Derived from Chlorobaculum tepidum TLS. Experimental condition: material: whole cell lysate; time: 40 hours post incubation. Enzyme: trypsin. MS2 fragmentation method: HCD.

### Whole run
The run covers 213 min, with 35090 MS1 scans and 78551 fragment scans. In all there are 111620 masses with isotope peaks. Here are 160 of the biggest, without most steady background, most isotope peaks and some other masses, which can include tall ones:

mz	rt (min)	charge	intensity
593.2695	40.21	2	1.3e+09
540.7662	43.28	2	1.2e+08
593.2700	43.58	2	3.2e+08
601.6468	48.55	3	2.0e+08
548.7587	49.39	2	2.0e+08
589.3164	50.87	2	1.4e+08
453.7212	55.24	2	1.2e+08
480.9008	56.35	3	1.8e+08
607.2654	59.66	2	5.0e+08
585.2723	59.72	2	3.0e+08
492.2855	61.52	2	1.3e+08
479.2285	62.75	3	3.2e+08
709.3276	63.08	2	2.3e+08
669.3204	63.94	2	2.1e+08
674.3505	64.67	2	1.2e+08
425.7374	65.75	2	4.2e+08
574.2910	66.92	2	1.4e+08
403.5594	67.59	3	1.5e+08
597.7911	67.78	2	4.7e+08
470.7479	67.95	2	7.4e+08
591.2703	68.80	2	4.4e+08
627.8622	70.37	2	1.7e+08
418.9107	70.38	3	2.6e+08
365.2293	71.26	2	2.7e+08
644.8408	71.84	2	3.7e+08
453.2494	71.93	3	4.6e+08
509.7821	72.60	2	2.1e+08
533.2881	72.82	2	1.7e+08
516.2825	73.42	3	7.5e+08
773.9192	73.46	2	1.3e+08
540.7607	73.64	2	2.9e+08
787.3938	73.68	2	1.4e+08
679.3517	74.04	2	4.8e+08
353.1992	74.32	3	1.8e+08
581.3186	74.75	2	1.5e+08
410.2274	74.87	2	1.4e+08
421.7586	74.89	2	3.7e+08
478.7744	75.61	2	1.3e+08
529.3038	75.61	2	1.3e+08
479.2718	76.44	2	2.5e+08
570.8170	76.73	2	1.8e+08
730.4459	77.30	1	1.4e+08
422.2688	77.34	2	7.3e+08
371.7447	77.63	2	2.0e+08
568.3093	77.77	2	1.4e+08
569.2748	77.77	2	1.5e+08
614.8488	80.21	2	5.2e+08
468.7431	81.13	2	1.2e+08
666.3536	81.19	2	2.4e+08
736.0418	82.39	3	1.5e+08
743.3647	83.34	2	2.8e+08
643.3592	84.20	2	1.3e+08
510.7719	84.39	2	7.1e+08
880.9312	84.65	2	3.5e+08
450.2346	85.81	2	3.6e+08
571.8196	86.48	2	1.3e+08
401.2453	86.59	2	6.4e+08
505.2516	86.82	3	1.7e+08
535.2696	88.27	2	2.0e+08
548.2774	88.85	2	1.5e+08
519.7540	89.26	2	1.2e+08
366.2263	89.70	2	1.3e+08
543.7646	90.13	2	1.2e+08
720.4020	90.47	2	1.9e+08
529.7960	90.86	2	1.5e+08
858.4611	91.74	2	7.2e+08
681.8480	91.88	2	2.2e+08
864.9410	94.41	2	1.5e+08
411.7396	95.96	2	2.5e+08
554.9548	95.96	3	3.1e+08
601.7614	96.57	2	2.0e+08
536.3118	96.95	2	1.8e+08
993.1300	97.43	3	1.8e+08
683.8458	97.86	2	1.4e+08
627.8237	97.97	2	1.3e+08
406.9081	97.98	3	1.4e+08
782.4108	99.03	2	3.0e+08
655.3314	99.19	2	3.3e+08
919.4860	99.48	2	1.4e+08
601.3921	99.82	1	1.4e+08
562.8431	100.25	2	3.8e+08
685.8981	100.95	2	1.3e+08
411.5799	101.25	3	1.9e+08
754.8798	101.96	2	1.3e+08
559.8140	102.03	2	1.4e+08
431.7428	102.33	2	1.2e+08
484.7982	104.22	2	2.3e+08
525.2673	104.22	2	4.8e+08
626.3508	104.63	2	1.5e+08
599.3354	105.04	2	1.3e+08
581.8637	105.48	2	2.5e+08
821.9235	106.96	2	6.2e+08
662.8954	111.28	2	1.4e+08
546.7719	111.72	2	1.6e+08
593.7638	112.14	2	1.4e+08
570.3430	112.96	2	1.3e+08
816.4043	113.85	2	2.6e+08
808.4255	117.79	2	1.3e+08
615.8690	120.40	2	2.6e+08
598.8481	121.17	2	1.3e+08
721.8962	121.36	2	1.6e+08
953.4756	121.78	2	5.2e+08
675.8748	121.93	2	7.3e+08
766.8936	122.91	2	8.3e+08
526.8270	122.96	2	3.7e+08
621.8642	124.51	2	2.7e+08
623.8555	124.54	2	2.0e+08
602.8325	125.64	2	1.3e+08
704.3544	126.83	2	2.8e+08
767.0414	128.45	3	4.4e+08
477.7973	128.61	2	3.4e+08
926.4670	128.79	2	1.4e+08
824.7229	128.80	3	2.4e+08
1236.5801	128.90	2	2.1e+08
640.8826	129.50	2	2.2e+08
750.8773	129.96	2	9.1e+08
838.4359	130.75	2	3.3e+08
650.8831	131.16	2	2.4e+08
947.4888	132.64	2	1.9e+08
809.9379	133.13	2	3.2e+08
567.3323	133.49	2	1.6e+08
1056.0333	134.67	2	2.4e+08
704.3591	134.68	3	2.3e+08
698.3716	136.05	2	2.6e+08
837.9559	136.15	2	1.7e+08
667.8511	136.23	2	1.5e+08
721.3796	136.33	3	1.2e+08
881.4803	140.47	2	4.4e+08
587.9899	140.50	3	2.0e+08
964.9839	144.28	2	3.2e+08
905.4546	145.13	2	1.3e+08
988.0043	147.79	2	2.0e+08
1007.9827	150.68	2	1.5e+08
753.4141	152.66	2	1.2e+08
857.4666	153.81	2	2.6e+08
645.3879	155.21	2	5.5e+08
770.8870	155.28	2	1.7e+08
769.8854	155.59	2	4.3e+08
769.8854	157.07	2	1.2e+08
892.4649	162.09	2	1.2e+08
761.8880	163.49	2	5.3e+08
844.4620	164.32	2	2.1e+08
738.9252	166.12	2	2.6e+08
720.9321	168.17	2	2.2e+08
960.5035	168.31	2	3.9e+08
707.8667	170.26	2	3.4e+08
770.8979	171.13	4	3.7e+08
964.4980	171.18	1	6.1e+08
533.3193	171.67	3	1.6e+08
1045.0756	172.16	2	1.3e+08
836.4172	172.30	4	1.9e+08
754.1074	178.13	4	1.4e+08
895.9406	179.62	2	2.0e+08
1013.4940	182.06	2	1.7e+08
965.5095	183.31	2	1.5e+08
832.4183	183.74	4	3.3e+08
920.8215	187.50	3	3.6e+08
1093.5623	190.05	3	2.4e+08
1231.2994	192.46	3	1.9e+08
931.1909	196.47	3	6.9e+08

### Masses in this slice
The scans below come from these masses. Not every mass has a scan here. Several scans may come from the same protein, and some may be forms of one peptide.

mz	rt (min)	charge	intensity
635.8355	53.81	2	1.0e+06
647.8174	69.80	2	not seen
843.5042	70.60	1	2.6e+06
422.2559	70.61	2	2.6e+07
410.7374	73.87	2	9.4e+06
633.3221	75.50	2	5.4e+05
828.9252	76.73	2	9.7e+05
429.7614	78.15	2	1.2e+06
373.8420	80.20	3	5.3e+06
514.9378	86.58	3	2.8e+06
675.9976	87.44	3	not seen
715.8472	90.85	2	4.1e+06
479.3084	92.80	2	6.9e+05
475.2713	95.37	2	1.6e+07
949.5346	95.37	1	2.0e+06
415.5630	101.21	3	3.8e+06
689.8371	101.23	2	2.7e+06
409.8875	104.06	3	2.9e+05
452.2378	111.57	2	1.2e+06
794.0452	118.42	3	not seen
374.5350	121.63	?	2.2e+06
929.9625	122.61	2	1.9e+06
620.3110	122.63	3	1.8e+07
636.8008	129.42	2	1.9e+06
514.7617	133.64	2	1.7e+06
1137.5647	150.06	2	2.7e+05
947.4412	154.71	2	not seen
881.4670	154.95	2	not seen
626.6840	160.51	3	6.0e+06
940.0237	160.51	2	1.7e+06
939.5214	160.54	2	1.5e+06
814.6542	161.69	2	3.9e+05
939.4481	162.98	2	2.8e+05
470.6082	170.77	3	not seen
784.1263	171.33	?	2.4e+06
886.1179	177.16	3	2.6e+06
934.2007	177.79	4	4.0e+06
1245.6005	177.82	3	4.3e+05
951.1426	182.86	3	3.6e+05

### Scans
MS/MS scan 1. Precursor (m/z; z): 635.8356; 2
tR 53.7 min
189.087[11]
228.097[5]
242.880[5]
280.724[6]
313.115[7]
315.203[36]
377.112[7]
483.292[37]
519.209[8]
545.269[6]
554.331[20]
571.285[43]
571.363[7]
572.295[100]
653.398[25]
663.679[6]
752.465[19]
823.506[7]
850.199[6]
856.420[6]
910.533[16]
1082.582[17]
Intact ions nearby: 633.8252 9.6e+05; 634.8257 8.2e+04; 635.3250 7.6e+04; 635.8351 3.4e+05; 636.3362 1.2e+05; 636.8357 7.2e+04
Assignment: STGDSAVVAPAPAK
Confidence: near certain, 99%
Next best: nothing close
From: HTH OST-type domain-containing protein (CT0467, Q8KF64)
Peak identities:
y3 +PAK: 315.203
y5 +PA: 483.292
y6 +A: 554.331
y7 +V: 653.398
y8 +V: 752.465
y9 +A: 823.506
y10 +S: 910.533
y12 +GD: 1082.582
b2 +ST: 189.087
b6: 519.209
b3-H2O: 228.097

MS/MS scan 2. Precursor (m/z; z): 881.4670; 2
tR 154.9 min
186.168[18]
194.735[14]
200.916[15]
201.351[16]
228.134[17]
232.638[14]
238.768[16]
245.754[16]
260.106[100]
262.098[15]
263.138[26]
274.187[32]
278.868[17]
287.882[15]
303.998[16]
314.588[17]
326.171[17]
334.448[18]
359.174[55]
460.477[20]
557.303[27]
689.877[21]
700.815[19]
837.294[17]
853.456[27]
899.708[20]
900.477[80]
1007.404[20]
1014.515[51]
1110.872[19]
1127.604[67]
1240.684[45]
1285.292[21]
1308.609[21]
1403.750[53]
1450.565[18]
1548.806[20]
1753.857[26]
Assignment: MQVYILNPLSEAEVR
Confidence: near certain, 99%
Next best: nothing close
From: Replication-associated recombination protein A (CT0757, Q8KED2)
Peak identities:
y2 +VR: 274.187
y8: 900.477
y9 +N: 1014.515
y10 +L: 1127.604
y11 +I: 1240.684
y12 +Y: 1403.750
b2 +MQ: 260.106
b3 +V: 359.174
internal QV: 228.134
internal VY: 263.138

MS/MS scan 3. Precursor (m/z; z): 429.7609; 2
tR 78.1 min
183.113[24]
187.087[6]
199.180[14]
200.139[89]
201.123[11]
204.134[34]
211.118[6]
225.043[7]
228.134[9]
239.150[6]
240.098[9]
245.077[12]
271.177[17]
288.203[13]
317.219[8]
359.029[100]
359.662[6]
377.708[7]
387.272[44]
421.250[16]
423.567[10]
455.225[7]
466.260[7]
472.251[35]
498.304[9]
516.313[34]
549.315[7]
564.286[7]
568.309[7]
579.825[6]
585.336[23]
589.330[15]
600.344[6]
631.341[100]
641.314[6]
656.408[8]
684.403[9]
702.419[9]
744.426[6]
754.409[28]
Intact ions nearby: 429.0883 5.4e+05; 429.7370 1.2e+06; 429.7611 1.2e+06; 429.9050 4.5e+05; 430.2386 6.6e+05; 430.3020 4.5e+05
Assignment: RLSDLVR
Confidence: near certain, 98%
Next best: nothing close
From: HTH OST-type domain-containing protein (CT0467, Q8KF64)
Peak identities:
y3 +LVR: 387.272
y5 +SD: 589.330
y6 +L: 702.419
b4: 472.251
b5 +L: 585.336
b6 +V: 684.403
b4-NH3: 455.225
b5-NH3: 568.309
a6: 656.408
precursor-NH3++: 421.250

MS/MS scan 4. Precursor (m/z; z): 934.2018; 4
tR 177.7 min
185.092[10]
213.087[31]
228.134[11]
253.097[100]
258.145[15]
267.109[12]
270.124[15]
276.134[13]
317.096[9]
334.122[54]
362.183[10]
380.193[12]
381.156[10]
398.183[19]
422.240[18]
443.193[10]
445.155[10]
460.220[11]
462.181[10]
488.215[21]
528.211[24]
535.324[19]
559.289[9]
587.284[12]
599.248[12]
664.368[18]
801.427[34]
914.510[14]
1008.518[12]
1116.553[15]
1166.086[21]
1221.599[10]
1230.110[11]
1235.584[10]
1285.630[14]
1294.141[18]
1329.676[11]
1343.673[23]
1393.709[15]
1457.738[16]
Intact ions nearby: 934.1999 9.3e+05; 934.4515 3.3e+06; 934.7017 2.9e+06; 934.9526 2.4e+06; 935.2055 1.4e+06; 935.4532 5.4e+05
Assignment: WM(+15.99)QPDFGAVVQEVTDRTGEELSAEQIHELFQK
Confidence: very likely, 90%
Next best: nothing close
From: 2-isopropylmalate synthase (leuA-2, Q8KAP9)
Peak identities:
y3 +FQK: 422.240
y4 +L: 535.324
y5 +E: 664.368
y6 +H: 801.427
y7 +I: 914.510
y11: 1329.676
y21++: 1230.110
y22++ +Q: 1294.141
y23++ +V: 1343.673
b2 +WM(+15.99): 334.122
b3 +Q: 462.181
y2-NH3: 258.145
y21-NH3++: 1221.599
y22-NH3++: 1285.630
b2-CH4SO: 270.124
b3-CH4SO: 398.183
b3-NH3: 445.155
internal GAV: 228.134
internal FGA: 276.134
internal IHE-H2O: 362.183
internal IHE: 380.193
internal QPDF: 488.215
internal PDFGAV: 587.284

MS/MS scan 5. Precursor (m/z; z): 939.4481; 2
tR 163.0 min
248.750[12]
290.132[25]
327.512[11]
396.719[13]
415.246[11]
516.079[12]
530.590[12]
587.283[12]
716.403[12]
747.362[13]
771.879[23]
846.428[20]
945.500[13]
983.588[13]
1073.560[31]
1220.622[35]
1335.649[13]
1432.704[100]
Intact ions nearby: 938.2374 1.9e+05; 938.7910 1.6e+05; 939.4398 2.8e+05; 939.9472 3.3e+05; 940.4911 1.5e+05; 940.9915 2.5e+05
Assignment: WMQPDFGAVVQEVTDR
Confidence: very likely, 90%
Next best: nothing close
From: 2-isopropylmalate synthase (leuA-2, Q8KAP9)
Peak identities:
y6: 747.362
y7 +V: 846.428
y8 +V: 945.500
y10 +GA: 1073.560
y11 +F: 1220.622
y12 +D: 1335.649
y13 +P: 1432.704
y14-H2O++: 771.879
a2: 290.132
internal PDFGAV: 587.283

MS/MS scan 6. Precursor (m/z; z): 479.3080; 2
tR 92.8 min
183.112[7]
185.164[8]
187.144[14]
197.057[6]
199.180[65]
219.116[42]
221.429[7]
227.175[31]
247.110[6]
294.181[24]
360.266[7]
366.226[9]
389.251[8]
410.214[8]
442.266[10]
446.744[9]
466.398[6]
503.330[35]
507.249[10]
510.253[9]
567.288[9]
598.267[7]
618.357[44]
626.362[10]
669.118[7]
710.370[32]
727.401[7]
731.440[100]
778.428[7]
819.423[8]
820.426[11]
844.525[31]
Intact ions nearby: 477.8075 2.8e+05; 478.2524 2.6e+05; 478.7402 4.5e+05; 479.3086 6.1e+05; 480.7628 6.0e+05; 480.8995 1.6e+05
Assignment: ILLDVKTR
Confidence: near certain, 99%
Next best: nothing close
From: Keratin, type I cytoskeletal 14 (KRT14, P02533, Homo sapiens) (or a close relative), a common contaminant
Peak identities:
y4: 503.330
y5 +D: 618.357
y6 +L: 731.440
y6++: 366.226
y7 +L: 844.525
b2 +IL: 227.175
a2: 199.180

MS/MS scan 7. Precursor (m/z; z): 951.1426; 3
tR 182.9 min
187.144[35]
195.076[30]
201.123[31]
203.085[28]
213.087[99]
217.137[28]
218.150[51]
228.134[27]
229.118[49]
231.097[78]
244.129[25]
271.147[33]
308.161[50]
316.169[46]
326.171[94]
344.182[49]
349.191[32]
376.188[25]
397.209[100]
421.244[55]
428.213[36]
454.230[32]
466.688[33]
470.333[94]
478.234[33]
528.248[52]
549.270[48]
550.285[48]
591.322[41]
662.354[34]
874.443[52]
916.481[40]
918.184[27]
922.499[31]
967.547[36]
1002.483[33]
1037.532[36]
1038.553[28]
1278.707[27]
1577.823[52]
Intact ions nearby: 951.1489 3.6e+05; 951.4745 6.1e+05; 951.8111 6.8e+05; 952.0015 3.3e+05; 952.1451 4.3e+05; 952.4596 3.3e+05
Assignment: ETIAMLIDADNSPSDKIDFILAEMAK
Confidence: very likely, 90%
Next best: nothing close
From: HTH OST-type domain-containing protein (CT0467, Q8KF64)
Peak identities:
y2 +AK: 218.150
y3 +M: 349.191
y4 +E: 478.234
y5 +A: 549.270
y6 +L: 662.354
y8 +FI: 922.499
y9 +D: 1037.532
y11 +KI: 1278.707
y14 +PSD: 1577.823
y24+++: 874.443
b2 +ET: 231.097
b3 +I: 344.182
y2-NH3: 201.123
b2-H2O: 213.087
b3-H2O: 326.171
b4-H2O: 397.209
b5-H2O: 528.248
internal AM: 203.085
internal ID: 229.118
internal DK: 244.129
internal IAM: 316.169
internal IDF: 376.188
internal PSDK: 428.213

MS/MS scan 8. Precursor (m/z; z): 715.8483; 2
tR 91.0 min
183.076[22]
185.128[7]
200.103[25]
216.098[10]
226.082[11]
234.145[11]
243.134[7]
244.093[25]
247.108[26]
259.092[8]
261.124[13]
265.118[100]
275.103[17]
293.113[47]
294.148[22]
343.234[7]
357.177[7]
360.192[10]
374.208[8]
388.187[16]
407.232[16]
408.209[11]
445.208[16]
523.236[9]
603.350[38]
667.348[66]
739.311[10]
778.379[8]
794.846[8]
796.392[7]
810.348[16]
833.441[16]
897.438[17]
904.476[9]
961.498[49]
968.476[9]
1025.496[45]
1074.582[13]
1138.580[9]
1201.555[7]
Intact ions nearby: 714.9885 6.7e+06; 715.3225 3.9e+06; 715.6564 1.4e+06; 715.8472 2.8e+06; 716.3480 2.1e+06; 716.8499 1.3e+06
Assignment: EYIGATEPYLM(+15.99)K
Confidence: near certain, 99%
Next best: nothing close
From: 2-isopropylmalate synthase (leuA-2, Q8KAP9)
Peak identities:
y2 +M(+15.99)K: 294.148
y3 +L: 407.232
y5 +PY: 667.348
y6 +E: 796.392
y7 +T: 897.438
y8 +A: 968.476
y9 +G: 1025.496
y10 +I: 1138.580
b2 +EY: 293.113
y3-CH4SO: 343.234
y5-CH4SO: 603.350
y6-H2O: 778.379
y7-CH4SO: 833.441
y8-CH4SO: 904.476
y9-CH4SO: 961.498
y10-CH4SO: 1074.582
b2-H2O: 275.103
b3-H2O: 388.187
b4-H2O: 445.208
a2: 265.118
internal PY: 261.124
internal PYL: 374.208
Likely also present: AQNEIEEEFNKATDDSSSK (3+), giving b2 200.103, y2 234.145, y4 408.209, y5 523.236, y7 739.311, y8 810.348

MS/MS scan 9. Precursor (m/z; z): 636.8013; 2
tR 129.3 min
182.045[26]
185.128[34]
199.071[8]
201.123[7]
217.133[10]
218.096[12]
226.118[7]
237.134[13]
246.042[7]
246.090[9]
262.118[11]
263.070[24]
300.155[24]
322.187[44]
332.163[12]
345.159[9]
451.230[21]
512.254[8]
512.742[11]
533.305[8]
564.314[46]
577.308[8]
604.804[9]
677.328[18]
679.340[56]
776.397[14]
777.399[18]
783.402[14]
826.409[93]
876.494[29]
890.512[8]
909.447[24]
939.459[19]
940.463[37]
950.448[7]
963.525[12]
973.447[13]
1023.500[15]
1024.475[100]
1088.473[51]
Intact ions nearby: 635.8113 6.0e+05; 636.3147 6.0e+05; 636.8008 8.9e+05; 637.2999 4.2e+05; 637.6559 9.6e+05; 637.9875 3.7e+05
Assignment: AIDM(+15.99)FDIEFR
Confidence: near certain, 99%
Next best: nothing close
From: HTH OST-type domain-containing protein (CT0467, Q8KF64)
Peak identities:
y2 +FR: 322.187
y3 +E: 451.230
y4 +I: 564.314
y5 +D: 679.340
y6 +F: 826.409
y7 +M(+15.99): 973.447
y8 +D: 1088.473
b2 +AI: 185.128
b3 +D: 300.155
y7-CH4SO: 909.447
y8-CH4SO: 1024.475
precursor-CH4SO++: 604.804
internal DM(+15.99): 263.070
Likely also present: NMVPFDDKSPFVTSGIR (3+), giving b2 246.090, b3 345.159, y5 533.305, y8 876.494, y9 963.525

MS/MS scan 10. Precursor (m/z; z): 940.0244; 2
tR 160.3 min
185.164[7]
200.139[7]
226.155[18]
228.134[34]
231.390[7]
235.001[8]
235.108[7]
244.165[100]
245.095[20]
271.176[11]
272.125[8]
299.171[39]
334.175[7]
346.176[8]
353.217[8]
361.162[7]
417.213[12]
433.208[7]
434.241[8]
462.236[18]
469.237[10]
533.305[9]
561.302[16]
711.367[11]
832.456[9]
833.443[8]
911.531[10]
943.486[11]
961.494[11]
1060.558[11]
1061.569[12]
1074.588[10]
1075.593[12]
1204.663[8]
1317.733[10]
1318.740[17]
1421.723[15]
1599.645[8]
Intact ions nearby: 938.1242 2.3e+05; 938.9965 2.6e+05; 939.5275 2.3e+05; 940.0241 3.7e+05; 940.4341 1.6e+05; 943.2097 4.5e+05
Assignment: GGIAYVLEKEYGIQIPK at M+1
Confidence: near certain, 99%
Next best: nothing close
From: 2-isopropylmalate synthase (leuA-2, Q8KAP9)
Peak identities:
y2 +PK: 244.165
y9: 1075.593
y10 +E: 1204.663
y11 +L: 1317.733
b3 +GGI: 228.134
b4 +A: 299.171
b5 +Y: 462.236
b6 +V: 561.302
b10: 1060.558
y2-H2O: 226.155
a3: 200.139
a4: 271.176
a5: 434.241
a6: 533.305
internal AY: 235.108
internal AYV: 334.175
b10 isotope: 1061.569
y11 isotope: 1318.740

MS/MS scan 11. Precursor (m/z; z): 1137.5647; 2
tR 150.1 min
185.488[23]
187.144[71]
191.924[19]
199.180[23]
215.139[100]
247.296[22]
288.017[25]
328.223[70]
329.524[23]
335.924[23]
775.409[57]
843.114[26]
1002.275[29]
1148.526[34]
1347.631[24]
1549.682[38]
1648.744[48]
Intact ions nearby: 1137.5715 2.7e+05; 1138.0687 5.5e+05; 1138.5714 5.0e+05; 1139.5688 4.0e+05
Assignment: TLLLNAVDSAQEEDGWSNLAK
Confidence: very likely, 90%
Next best: nothing close
From: HTH OST-type domain-containing protein (CT0467, Q8KF64)
Peak identities:
y7: 775.409
y10 +EED: 1148.526
y12 +AQ: 1347.631
y14 +DS: 1549.682
y15 +V: 1648.744
b2 +TL: 215.139
b3 +L: 328.223
a2: 187.144

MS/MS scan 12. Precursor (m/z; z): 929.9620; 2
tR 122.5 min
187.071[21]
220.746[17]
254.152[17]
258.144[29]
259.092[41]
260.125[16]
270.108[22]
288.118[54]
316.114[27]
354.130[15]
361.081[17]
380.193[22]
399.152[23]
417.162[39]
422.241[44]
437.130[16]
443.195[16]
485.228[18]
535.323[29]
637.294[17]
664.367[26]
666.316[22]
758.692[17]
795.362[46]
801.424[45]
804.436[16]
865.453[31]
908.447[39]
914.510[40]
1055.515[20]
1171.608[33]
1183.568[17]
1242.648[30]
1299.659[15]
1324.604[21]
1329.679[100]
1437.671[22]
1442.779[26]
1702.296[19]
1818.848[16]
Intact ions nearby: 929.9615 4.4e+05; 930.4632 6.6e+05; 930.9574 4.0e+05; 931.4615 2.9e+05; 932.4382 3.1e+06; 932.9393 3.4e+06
Relative to scan 4, the neutral mass is about 1874.87 Da lighter. The peaks in common include scan 4's y3, y4, y5, y6, y7 and y11.
Assignment: TGEELSAEQIHELFQK
Confidence: near certain, 99%
Next best: nothing close
From: 2-isopropylmalate synthase (leuA-2, Q8KAP9)
Peak identities:
y3 +FQK: 422.241
y4 +L: 535.323
y5 +E: 664.367
y6 +H: 801.424
y7 +I: 914.510
y9 +EQ: 1171.608
y10 +A: 1242.648
y11 +S: 1329.679
y12 +L: 1442.779
b3 +TGE: 288.118
b4 +E: 417.162
b12: 1324.604
b13 +L: 1437.671
y2-NH3: 258.144
b3-H2O: 270.108
b4-H2O: 399.152
a3: 260.125
internal GE: 187.071
internal EE: 259.092
internal GEE: 316.114
internal IHE: 380.193

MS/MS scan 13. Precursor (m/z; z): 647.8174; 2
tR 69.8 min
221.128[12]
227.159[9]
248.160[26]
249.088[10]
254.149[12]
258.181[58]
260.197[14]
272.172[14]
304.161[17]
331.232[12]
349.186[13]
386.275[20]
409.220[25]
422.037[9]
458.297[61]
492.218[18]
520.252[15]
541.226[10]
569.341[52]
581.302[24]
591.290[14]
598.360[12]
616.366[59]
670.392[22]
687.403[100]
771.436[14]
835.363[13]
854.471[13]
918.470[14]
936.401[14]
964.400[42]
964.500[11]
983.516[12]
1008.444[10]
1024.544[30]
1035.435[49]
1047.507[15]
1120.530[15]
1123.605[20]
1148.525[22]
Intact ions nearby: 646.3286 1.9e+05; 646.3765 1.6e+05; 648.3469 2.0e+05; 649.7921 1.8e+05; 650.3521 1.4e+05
Assignment: DVDRDYAEALK
Confidence: very likely, 90%
Next best: nothing close
From: Sel1 repeat family protein (CT0958, Q8KDT6)
Peak identities:
y2 +LK: 260.197
y3 +A: 331.232
b7: 835.363
b8 +E: 964.400
b9 +A: 1035.435
b10 +L: 1148.525
y10-H2O++: 581.302
a8: 936.401
a10: 1120.530

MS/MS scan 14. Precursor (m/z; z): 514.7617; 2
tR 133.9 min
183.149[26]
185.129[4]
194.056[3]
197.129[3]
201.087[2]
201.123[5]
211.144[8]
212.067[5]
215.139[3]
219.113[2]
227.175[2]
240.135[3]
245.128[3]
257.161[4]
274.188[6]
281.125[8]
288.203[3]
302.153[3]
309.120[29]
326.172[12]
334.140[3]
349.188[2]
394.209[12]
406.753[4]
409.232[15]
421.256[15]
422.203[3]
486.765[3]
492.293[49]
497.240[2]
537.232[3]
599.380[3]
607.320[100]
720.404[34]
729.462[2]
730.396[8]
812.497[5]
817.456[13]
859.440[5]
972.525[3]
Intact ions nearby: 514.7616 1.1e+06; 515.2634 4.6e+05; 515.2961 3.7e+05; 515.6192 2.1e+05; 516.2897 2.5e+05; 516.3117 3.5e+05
Assignment: GN(-17.03)GPLDAFVR
Confidence: likely, 70%
Next best: nothing close
From: 2-isopropylmalate synthase (leuA-2, Q8KAP9), if the peptide is right
Peak identities:
y2 +VR: 274.188
y3 +F: 421.256
y4 +A: 492.293
y5 +D: 607.320
y6 +L: 720.404
y7 +P: 817.456
y7++: 409.232
b3 +GN(-17.03)G: 212.067
b4 +P: 309.120
b5 +L: 422.203
b6 +D: 537.232
y2-NH3: 257.161
b3-H2O: 194.056
a4: 281.125
a5: 394.209
internal PL-CO: 183.149
internal PL: 211.144
internal AF: 219.113
internal PLD: 326.172
internal DAF: 334.140

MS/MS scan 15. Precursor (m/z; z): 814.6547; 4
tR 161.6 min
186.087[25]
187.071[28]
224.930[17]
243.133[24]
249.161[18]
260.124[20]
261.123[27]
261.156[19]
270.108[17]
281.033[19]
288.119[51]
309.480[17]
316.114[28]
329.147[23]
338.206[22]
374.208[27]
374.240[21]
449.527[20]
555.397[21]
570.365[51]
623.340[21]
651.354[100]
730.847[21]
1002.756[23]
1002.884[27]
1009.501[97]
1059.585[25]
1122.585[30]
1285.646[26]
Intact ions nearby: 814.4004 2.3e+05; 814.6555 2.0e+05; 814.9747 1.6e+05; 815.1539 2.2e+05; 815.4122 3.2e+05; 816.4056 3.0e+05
Assignment: TGEELSAEQIHELFQKEYIGATEPYLMK at M+1
Confidence: toss-up, 60%
Next best: nothing close
From: 2-isopropylmalate synthase (leuA-2, Q8KAP9), if the peptide is right
Peak identities:
y5: 651.354
y9: 1009.501
y10 +I: 1122.585
y11 +Y: 1285.646
b3 +TGE: 288.119
y2-NH3: 261.123
y3-NH3: 374.208
b3-H2O: 270.108
a3: 260.124
internal GE: 187.071
internal EL: 243.133
internal GEE: 316.114
internal AEQ: 329.147

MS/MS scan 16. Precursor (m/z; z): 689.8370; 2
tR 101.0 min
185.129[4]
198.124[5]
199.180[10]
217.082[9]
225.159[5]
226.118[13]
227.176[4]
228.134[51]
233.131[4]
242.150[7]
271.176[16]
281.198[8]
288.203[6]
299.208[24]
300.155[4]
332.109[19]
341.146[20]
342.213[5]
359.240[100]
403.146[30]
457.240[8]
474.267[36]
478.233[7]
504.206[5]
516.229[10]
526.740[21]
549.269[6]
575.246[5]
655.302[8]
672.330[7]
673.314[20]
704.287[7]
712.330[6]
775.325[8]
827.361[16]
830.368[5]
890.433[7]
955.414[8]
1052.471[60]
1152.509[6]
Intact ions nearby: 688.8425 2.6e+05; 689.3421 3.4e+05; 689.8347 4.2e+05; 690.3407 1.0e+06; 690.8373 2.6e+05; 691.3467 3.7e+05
Assignment: GLGVPQDYAEAMK
Confidence: near certain, 99%
Next best: nothing close
From: Sel1 repeat family protein (CT0958, Q8KDT6)
Peak identities:
y4: 478.233
y5 +A: 549.269
y6 +Y: 712.330
y7 +D: 827.361
y8 +Q: 955.414
y9 +P: 1052.471
y9++: 526.740
b3 +GLG: 228.134
internal PQD: 341.146
internal PQDY: 504.206
internal PQDYA: 575.246
internal PQDYAE: 704.287

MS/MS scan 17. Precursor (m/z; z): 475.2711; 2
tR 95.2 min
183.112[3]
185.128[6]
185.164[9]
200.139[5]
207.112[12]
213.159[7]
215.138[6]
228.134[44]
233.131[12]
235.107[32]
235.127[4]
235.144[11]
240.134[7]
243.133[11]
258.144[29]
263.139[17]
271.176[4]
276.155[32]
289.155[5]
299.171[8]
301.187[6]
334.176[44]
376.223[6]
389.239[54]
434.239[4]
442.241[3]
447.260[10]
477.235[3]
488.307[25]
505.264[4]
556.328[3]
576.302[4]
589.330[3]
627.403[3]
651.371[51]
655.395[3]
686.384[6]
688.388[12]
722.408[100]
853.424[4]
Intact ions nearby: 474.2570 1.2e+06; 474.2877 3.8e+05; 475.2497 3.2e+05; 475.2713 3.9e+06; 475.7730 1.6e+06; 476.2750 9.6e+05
Assignment: GGIAYVLEK
Confidence: near certain, 99%
Next best: nothing close
From: 2-isopropylmalate synthase (leuA-2, Q8KAP9)
Peak identities:
y2 +EK: 276.155
y3 +L: 389.239
y4 +V: 488.307
y5 +Y: 651.371
y6 +A: 722.408
b3 +GGI: 228.134
b4 +A: 299.171
y2-H2O: 258.144
a3: 200.139
a4: 271.176
internal IA: 185.128
internal VL-CO: 185.164
internal AY-CO: 207.112
internal VL: 213.159
internal LE-CO: 215.138
internal AY: 235.107
internal YV-CO: 235.144
internal LE: 243.133
internal YV: 263.139
internal AYV: 334.176
internal YVL: 376.223
internal IAYV: 447.260
internal YVLE: 505.264

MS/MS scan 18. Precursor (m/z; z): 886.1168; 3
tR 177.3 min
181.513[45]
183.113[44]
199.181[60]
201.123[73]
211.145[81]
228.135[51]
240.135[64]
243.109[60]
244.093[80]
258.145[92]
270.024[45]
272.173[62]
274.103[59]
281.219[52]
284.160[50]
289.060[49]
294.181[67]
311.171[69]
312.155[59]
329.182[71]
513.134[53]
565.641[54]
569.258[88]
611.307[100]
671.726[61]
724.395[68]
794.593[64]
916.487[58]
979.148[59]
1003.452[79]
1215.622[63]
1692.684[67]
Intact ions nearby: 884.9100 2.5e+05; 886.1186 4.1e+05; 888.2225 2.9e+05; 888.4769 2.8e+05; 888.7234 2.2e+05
Assignment: unidentified

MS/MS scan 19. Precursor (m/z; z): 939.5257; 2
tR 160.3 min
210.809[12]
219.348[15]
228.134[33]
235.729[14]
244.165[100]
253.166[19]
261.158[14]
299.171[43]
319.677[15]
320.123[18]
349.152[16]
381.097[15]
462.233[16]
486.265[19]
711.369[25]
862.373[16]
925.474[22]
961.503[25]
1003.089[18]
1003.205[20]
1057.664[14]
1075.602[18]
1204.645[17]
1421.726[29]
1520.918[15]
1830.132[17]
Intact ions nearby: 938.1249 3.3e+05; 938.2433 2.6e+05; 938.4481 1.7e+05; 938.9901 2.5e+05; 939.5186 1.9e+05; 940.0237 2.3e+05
Against scan 17, the neutral mass is about 928.51 Da heavier. Shared peaks include scan 17's b3 and b4. Moved by the same mass: that scan's y2 to 1204.645 (y10 here).
Assignment: GGIAYVLEKEYGIQIPK
Confidence: very likely, 90%
Next best: nothing close
From: 2-isopropylmalate synthase (leuA-2, Q8KAP9)
Peak identities:
y2 +PK: 244.165
y9: 1075.602
y10 +E: 1204.645
b3 +GGI: 228.134
b4 +A: 299.171
b5 +Y: 462.233

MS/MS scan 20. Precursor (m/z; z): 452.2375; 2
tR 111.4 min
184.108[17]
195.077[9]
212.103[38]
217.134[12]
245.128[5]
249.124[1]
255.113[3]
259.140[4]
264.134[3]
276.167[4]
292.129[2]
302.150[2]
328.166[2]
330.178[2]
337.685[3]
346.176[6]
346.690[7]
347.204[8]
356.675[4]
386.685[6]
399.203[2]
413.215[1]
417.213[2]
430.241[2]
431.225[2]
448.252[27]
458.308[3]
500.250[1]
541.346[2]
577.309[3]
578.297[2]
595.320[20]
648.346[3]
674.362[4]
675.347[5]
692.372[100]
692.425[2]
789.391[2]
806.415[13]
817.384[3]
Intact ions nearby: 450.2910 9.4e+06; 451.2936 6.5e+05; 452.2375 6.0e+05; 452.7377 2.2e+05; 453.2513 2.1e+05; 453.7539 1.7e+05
Assignment: PNPFTATR
Confidence: near certain, 99%
Next best: nothing close
From: Para-aminobenzoate/anthranilate synthase glutamine amidotransferase (pabA, Q8KC61)
Peak identities:
y2 +TR: 276.167
y3 +A: 347.204
y4 +T: 448.252
y5 +F: 595.320
y6 +P: 692.372
y6++: 346.690
y7 +N: 806.415
b2 +PN: 212.103
y2-NH3: 259.140
y3-NH3: 330.178
y4-H2O: 430.241
y4-NH3: 431.225
y5-H2O: 577.309
y5-NH3: 578.297
y6-H2O: 674.362
y6-NH3: 675.347
y6-H2O++: 337.685
y7-NH3: 789.391
b2-NH3: 195.077
b3-NH3: 292.129
a2: 184.108
internal PF-CO: 217.134
internal PF: 245.128
internal FT: 249.124
internal PFT-H2O: 328.166
internal PFT: 346.176
internal PFTA: 417.213

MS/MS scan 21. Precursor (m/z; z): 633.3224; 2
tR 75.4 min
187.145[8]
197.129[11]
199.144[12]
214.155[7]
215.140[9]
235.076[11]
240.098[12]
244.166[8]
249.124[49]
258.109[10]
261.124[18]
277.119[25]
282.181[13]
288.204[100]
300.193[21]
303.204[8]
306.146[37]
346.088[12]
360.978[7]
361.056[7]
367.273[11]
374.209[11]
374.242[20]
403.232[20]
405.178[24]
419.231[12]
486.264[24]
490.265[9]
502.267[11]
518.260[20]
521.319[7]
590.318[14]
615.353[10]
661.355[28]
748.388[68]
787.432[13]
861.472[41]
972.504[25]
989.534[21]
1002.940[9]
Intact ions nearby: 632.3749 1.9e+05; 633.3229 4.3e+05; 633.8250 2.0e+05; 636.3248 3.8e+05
Assignment: FEQLSATDAGVK
Confidence: near certain, 99%
Next best: nothing close
From: Replication-associated recombination protein A (CT0757, Q8KED2)
Peak identities:
y3 +GVK: 303.204
y4 +A: 374.242
y6 +TD: 590.318
y7 +A: 661.355
y8 +S: 748.388
y9 +L: 861.472
y10 +Q: 989.534
b2 +FE: 277.119
b3 +Q: 405.178
b4 +L: 518.260
y10-NH3: 972.504
y10-H2O++: 486.264
a2: 249.124
a4: 490.265
internal EQ-H2O: 240.098
internal EQ: 258.109

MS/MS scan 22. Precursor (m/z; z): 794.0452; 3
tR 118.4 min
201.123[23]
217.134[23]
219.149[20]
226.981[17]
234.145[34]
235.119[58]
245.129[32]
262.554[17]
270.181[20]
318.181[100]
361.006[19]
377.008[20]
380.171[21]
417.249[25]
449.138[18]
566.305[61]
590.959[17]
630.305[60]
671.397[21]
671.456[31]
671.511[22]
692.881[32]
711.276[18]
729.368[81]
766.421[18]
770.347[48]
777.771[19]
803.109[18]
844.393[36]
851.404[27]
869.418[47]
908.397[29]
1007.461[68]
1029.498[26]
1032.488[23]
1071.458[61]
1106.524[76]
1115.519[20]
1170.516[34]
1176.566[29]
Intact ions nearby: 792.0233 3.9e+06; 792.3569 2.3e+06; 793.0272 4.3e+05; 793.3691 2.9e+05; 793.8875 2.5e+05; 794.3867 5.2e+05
Assignment: HPYSGDLVYTAFSGSHQDAISK
Confidence: very likely, 90%
Next best: nothing close
From: 2-isopropylmalate synthase (leuA-2, Q8KAP9)
Peak identities:
y2 +SK: 234.145
y10: 1029.498
y11 +F: 1176.566
b2 +HP: 235.119
b7: 770.347
b8 +V: 869.418
b9 +Y: 1032.488
y4-NH3++: 201.123
b3-H2O: 380.171
b8-H2O: 851.404
b10-H2O: 1115.519
Likely also present: VAFVVYDYPPGM(+15.99)GR (2+), giving b3 318.181, b4 417.249, y6 630.305, y8 908.397, y9 1071.458

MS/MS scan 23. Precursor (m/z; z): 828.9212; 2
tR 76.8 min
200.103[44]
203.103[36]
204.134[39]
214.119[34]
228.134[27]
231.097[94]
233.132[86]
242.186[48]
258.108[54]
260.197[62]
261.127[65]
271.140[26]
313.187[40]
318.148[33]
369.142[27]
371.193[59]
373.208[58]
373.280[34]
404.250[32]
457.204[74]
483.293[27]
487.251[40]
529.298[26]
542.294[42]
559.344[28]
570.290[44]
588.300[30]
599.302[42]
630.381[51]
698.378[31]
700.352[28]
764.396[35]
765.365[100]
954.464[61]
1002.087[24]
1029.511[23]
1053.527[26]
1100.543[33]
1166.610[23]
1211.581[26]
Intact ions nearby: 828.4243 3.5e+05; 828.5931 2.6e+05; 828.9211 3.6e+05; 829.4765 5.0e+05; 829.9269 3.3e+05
Assignment: TEVVQATVETPEPEK
Confidence: very likely, 90%
Next best: nothing close
From: HTH OST-type domain-containing protein (CT0467, Q8KF64)
Peak identities:
y3 +PEK: 373.208
y5 +PE: 599.302
y6 +T: 700.352
y9 +TVE: 1029.511
y10 +A: 1100.543
b2 +TE: 231.097
y11-NH3: 1211.581
a2: 203.103

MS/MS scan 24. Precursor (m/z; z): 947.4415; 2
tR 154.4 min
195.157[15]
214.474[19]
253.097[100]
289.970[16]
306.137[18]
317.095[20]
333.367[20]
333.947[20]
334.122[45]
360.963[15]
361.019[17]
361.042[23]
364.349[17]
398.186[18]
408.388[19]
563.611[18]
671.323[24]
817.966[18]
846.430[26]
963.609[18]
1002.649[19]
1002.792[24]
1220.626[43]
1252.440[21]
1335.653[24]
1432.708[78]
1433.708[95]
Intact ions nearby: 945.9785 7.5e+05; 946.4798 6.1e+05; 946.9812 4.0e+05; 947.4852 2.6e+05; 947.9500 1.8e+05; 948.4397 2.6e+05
Compared with scan 5, the neutral mass is about 15.99 Da heavier. Recurring here: that scan's y7, y11, y12 and y13.
Assignment: WM(+15.99)QPDFGAVVQEVTDR
Confidence: very likely, 90%
Next best: nothing close
From: 2-isopropylmalate synthase (leuA-2, Q8KAP9)
Peak identities:
y7: 846.430
y11: 1220.626
y12 +D: 1335.653
y13 +P: 1432.708
b2 +WM(+15.99): 334.122
y13 isotope: 1433.708

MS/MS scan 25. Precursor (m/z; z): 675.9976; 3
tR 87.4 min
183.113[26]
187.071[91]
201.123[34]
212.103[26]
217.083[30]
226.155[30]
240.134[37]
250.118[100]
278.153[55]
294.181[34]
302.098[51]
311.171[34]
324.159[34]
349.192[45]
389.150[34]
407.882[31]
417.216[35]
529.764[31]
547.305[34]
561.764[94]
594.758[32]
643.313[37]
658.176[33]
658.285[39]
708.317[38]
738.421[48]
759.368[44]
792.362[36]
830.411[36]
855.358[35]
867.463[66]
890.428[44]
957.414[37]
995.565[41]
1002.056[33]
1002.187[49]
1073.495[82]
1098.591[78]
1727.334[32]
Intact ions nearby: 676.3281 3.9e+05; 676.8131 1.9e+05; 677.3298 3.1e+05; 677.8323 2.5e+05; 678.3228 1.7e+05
Assignment: DADTDKDAAQKEYLIAMK
Confidence: very likely, 90%
Next best: nothing close
From: Sel1 repeat family protein (CT0958, Q8KDT6)
Peak identities:
y2 +MK: 278.153
y3 +A: 349.192
y6 +YLI: 738.421
y7 +E: 867.463
y8 +K: 995.565
b2 +DA: 187.071
b3 +D: 302.098

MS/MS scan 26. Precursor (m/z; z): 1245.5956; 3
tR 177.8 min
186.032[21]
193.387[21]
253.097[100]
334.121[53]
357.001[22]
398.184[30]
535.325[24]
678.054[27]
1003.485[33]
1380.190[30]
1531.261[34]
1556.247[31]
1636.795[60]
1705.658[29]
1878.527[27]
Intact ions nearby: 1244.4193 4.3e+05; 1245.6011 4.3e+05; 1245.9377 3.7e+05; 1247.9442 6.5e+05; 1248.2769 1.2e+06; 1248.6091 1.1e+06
Assignment: WM(+15.99)QPDFGAVVQEVTDRTGEELSAEQIHELFQK at M+1
Confidence: long shot, 25%
Next best: W(+15.99)MQPDFGAVVQEVTDRTGEELSAEQIHELFQK at M+1 (long shot, 10%); WM(+15.99)Q(+0.98)PDFGAVVQEVTDRTGEELSAEQIHELFQK (long shot, 10%); WM(+15.99)QPDFGAVVQEVTDRTGEELSAEQ(+0.98)IHELFQK (long shot, 5%)
From: 2-isopropylmalate synthase (leuA-2, Q8KAP9), if the peptide is right
Peak identities for the leading candidate:
y4: 535.325
y29++: 1636.795
b2 +WM(+15.99): 334.121
b3-CH4SO: 398.184

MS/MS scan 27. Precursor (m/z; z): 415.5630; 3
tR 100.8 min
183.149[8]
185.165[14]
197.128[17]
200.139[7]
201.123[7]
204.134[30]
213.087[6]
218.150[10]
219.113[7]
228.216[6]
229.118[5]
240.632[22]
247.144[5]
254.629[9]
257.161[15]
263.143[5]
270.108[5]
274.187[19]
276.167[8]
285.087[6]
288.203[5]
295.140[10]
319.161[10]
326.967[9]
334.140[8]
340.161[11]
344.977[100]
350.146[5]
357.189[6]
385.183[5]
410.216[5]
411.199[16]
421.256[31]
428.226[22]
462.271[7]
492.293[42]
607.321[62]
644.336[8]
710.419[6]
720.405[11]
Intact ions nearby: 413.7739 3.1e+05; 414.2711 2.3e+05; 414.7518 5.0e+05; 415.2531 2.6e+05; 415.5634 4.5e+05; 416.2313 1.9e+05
Assignment: AKGNGPLDAFVR
Confidence: near certain, 99%
Next best: nothing close
From: 2-isopropylmalate synthase (leuA-2, Q8KAP9)
Peak identities:
y2 +VR: 274.187
y3 +F: 421.256
y4 +A: 492.293
y5 +D: 607.321
y6 +L: 720.405
b2 +AK: 200.139
b3 +G: 257.161
b5 +NG: 428.226
b6++ +P: 263.143
b5-H2O: 410.216
b5-NH3: 411.199
b6-NH3++: 254.629
internal LD-CO: 201.123
internal AF: 219.113
internal LD: 229.118
internal FV: 247.144
internal DAF: 334.140
internal KGNG: 357.189

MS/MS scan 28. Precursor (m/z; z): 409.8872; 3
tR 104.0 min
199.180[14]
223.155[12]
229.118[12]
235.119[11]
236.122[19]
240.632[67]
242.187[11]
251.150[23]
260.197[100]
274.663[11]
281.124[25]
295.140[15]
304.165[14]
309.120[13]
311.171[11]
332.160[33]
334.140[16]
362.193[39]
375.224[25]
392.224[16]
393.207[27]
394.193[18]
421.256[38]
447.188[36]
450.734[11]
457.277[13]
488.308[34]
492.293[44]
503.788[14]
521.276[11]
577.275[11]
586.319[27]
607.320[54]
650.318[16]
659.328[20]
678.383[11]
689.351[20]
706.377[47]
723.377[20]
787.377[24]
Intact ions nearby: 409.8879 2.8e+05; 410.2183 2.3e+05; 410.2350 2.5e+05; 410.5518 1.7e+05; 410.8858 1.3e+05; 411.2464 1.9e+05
Assignment: AKGN(-17.03)GPLDAFVR
Confidence: long shot, 35%
Next best: nothing close
From: 2-isopropylmalate synthase (leuA-2, Q8KAP9), if the peptide is right
Peak identities:
y3 +FVR: 421.256
y4 +A: 492.293
y5 +D: 607.320
y5++: 304.165
b7++: 311.171

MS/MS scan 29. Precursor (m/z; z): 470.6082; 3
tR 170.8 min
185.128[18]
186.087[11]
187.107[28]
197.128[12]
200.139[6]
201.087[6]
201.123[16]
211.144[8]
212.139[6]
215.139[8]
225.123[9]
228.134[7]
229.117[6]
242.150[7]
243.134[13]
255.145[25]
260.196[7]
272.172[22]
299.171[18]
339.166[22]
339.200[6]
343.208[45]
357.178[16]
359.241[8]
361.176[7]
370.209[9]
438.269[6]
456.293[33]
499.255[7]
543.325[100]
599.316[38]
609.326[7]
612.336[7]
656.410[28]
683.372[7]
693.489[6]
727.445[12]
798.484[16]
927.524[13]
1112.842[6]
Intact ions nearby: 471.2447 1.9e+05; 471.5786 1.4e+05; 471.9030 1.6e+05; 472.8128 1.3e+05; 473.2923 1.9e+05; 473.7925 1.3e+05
Assignment: ALNALEAALSLAPR
Confidence: near certain, 99%
Next best: nothing close
From: Replication-associated recombination protein A (CT0757, Q8KED2)
Peak identities:
y2 +PR: 272.172
y3 +A: 343.208
y4 +L: 456.293
y5 +S: 543.325
y6 +L: 656.410
y7 +A: 727.445
y8 +A: 798.484
y9 +E: 927.524
b2 +AL: 185.128
b3 +N: 299.171
b4 +A: 370.209
b6 +LE: 612.336
b7 +A: 683.372
y2-NH3: 255.145
internal NA: 186.087
internal LN-CO: 200.139
internal EA: 201.087
internal LS: 201.123
internal LE-CO: 215.139
internal LE-H2O: 225.123
internal LN: 228.134
internal LE: 243.134

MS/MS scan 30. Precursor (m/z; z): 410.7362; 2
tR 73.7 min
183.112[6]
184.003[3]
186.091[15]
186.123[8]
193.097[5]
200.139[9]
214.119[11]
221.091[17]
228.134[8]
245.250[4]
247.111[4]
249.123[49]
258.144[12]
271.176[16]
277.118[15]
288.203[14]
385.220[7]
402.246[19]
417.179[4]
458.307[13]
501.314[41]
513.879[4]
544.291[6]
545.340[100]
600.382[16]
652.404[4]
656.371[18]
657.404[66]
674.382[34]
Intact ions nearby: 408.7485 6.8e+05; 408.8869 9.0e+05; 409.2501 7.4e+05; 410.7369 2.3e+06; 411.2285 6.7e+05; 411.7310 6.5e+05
Assignment: YGVVNIR
Confidence: near certain, 99%
Next best: nothing close
From: HTH OST-type domain-containing protein (CT0467, Q8KF64)
Peak identities:
y2 +IR: 288.203
y3 +N: 402.246
y4 +V: 501.314
y5 +V: 600.382
y6 +G: 657.404
b2 +YG: 221.091
y2-NH3: 271.176
y3-NH3: 385.220
a2: 193.097

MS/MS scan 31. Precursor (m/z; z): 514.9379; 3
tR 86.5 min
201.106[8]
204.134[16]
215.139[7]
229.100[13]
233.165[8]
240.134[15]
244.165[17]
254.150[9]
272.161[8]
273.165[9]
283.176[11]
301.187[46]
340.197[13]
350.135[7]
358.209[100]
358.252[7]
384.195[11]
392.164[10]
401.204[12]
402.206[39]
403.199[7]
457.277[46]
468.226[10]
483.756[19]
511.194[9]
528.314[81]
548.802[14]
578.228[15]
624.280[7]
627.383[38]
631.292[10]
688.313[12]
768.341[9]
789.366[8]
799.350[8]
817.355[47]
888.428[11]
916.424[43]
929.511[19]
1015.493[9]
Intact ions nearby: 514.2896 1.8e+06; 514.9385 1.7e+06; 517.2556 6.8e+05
Assignment: QIRTKVM(+15.99)DVHDGK
Confidence: likely, 80%
Next best: nothing close
From: Keratin, type I cytoskeletal 14 (KRT14, P02533, Homo sapiens) (or a close relative), a common contaminant, if the peptide is right
Peak identities:
y2 +GK: 204.134
y7: 817.355
y8 +V: 916.424
b5: 627.383
y7-H2O: 799.350

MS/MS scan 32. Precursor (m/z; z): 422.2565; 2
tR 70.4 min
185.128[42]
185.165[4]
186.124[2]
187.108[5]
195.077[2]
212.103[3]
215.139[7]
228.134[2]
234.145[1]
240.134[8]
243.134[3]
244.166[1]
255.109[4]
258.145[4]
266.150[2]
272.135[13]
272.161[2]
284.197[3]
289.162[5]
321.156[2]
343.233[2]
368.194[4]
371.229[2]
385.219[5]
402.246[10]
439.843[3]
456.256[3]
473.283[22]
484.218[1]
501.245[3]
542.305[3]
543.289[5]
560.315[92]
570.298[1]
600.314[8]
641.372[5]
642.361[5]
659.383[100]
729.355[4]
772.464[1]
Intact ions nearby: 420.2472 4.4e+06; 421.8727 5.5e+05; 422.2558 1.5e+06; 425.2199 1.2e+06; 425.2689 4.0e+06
Assignment: AIVSALNR
Confidence: near certain, 99%
Next best: nothing close
From: 2-isopropylmalate synthase (leuA-2, Q8KAP9)
Peak identities:
y2 +NR: 289.162
y3 +L: 402.246
y4 +A: 473.283
y5 +S: 560.315
y6 +V: 659.383
y7 +I: 772.464
b2 +AI: 185.128
b3 +V: 284.197
b4 +S: 371.229
y2-NH3: 272.135
y3-NH3: 385.219
y4-NH3: 456.256
y5-H2O: 542.305
y5-NH3: 543.289
y6-H2O: 641.372
y6-NH3: 642.361
a4: 343.233
internal VS: 187.108
internal LN: 228.134
internal VSA-H2O: 240.134
internal VSA: 258.145
internal SAL: 272.161

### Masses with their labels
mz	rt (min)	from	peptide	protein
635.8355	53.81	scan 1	STGDSAVVAPAPAK	HTH OST-type domain-containing protein (Q8KF64)
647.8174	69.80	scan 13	DVDRDYAEALK	Sel1 repeat family protein (Q8KDT6)
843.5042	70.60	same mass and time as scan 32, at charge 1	AIVSALNR	leuA-2
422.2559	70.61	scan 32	AIVSALNR	leuA-2
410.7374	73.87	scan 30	YGVVNIR	HTH OST-type domain-containing protein (Q8KF64)
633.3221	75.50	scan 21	FEQLSATDAGVK	Replication-associated recombination protein A (Q8KED2)
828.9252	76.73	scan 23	TEVVQATVETPEPEK	HTH OST-type domain-containing protein (Q8KF64)
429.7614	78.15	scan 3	RLSDLVR	HTH OST-type domain-containing protein (Q8KF64)
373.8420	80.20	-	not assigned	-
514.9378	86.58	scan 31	QIRTKVM(+15.99)DVHDGK (uncertain)	KRT14 of Homo sapiens (or a close relative), a contaminant, if the peptide is right
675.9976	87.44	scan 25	DADTDKDAAQKEYLIAMK	Sel1 repeat family protein (Q8KDT6)
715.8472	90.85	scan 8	EYIGATEPYLM(+15.99)K	leuA-2
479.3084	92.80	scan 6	ILLDVKTR	KRT14 of Homo sapiens (or a close relative), a contaminant
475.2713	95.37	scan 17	GGIAYVLEK	leuA-2
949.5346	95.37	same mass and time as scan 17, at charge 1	GGIAYVLEK	leuA-2
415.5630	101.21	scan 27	AKGNGPLDAFVR	leuA-2
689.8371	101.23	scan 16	GLGVPQDYAEAMK	Sel1 repeat family protein (Q8KDT6)
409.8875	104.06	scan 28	AKGN(-17.03)GPLDAFVR (only a guess)	leuA-2, if the peptide is right
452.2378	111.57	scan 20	PNPFTATR	pabA
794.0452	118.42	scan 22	HPYSGDLVYTAFSGSHQDAISK	leuA-2
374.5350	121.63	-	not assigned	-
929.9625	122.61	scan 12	TGEELSAEQIHELFQK	leuA-2
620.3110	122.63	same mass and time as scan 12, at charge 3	TGEELSAEQIHELFQK	leuA-2
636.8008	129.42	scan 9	AIDM(+15.99)FDIEFR	HTH OST-type domain-containing protein (Q8KF64)
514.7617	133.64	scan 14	GN(-17.03)GPLDAFVR (uncertain)	leuA-2, if the peptide is right
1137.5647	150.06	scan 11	TLLLNAVDSAQEEDGWSNLAK	HTH OST-type domain-containing protein (Q8KF64)
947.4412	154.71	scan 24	WM(+15.99)QPDFGAVVQEVTDR	leuA-2
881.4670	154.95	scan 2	MQVYILNPLSEAEVR	Replication-associated recombination protein A (Q8KED2)
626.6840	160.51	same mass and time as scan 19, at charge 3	GGIAYVLEKEYGIQIPK	leuA-2
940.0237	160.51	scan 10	GGIAYVLEKEYGIQIPK at M+1	leuA-2
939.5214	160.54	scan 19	GGIAYVLEKEYGIQIPK	leuA-2
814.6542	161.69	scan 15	TGEELSAEQIHELFQKEYIGATEPYLMK at M+1 (uncertain)	leuA-2, if the peptide is right
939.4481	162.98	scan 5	WMQPDFGAVVQEVTDR	leuA-2
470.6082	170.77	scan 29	ALNALEAALSLAPR	Replication-associated recombination protein A (Q8KED2)
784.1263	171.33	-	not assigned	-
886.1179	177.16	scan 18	not assigned	-
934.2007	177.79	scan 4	WM(+15.99)QPDFGAVVQEVTDRTGEELSAEQIHELFQK	leuA-2
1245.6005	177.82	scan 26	WM(+15.99)QPDFGAVVQEVTDRTGEELSAEQIHELFQK at M+1 (only a guess)	leuA-2, if the peptide is right
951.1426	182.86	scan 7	ETIAMLIDADNSPSDKIDFILAEMAK	HTH OST-type domain-containing protein (Q8KF64)

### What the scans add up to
- Scans 1, 3, 7, 9, 11, 23 and 30: 7 peptides of HTH OST-type domain-containing protein (CT0467, Q8KF64). These scans cover residues 6-38, 172-192, 212-228 and 373-401 of its 426 residues.
- Scans 2, 21 and 29: 3 peptides of Replication-associated recombination protein A (CT0757, Q8KED2). These scans cover residues 91-102, 171-185 and 222-235 of its 451 residues.
- Scans 4, 5, 8, 10, 12, 17, 19, 22, 24, 27 and 32: 9 peptides of 2-isopropylmalate synthase (leuA-2, Q8KAP9). These scans cover residues 323-344, 386-446, 482-493 and 551-558 of its 562 residues. Scans 14, 15, 26 and 28 may belong here too.
- Scans 13, 16 and 25: 3 peptides of Sel1 repeat family protein (CT0958, Q8KDT6). These scans cover residues 39-56, 62-72 and 96-108 of its 248 residues.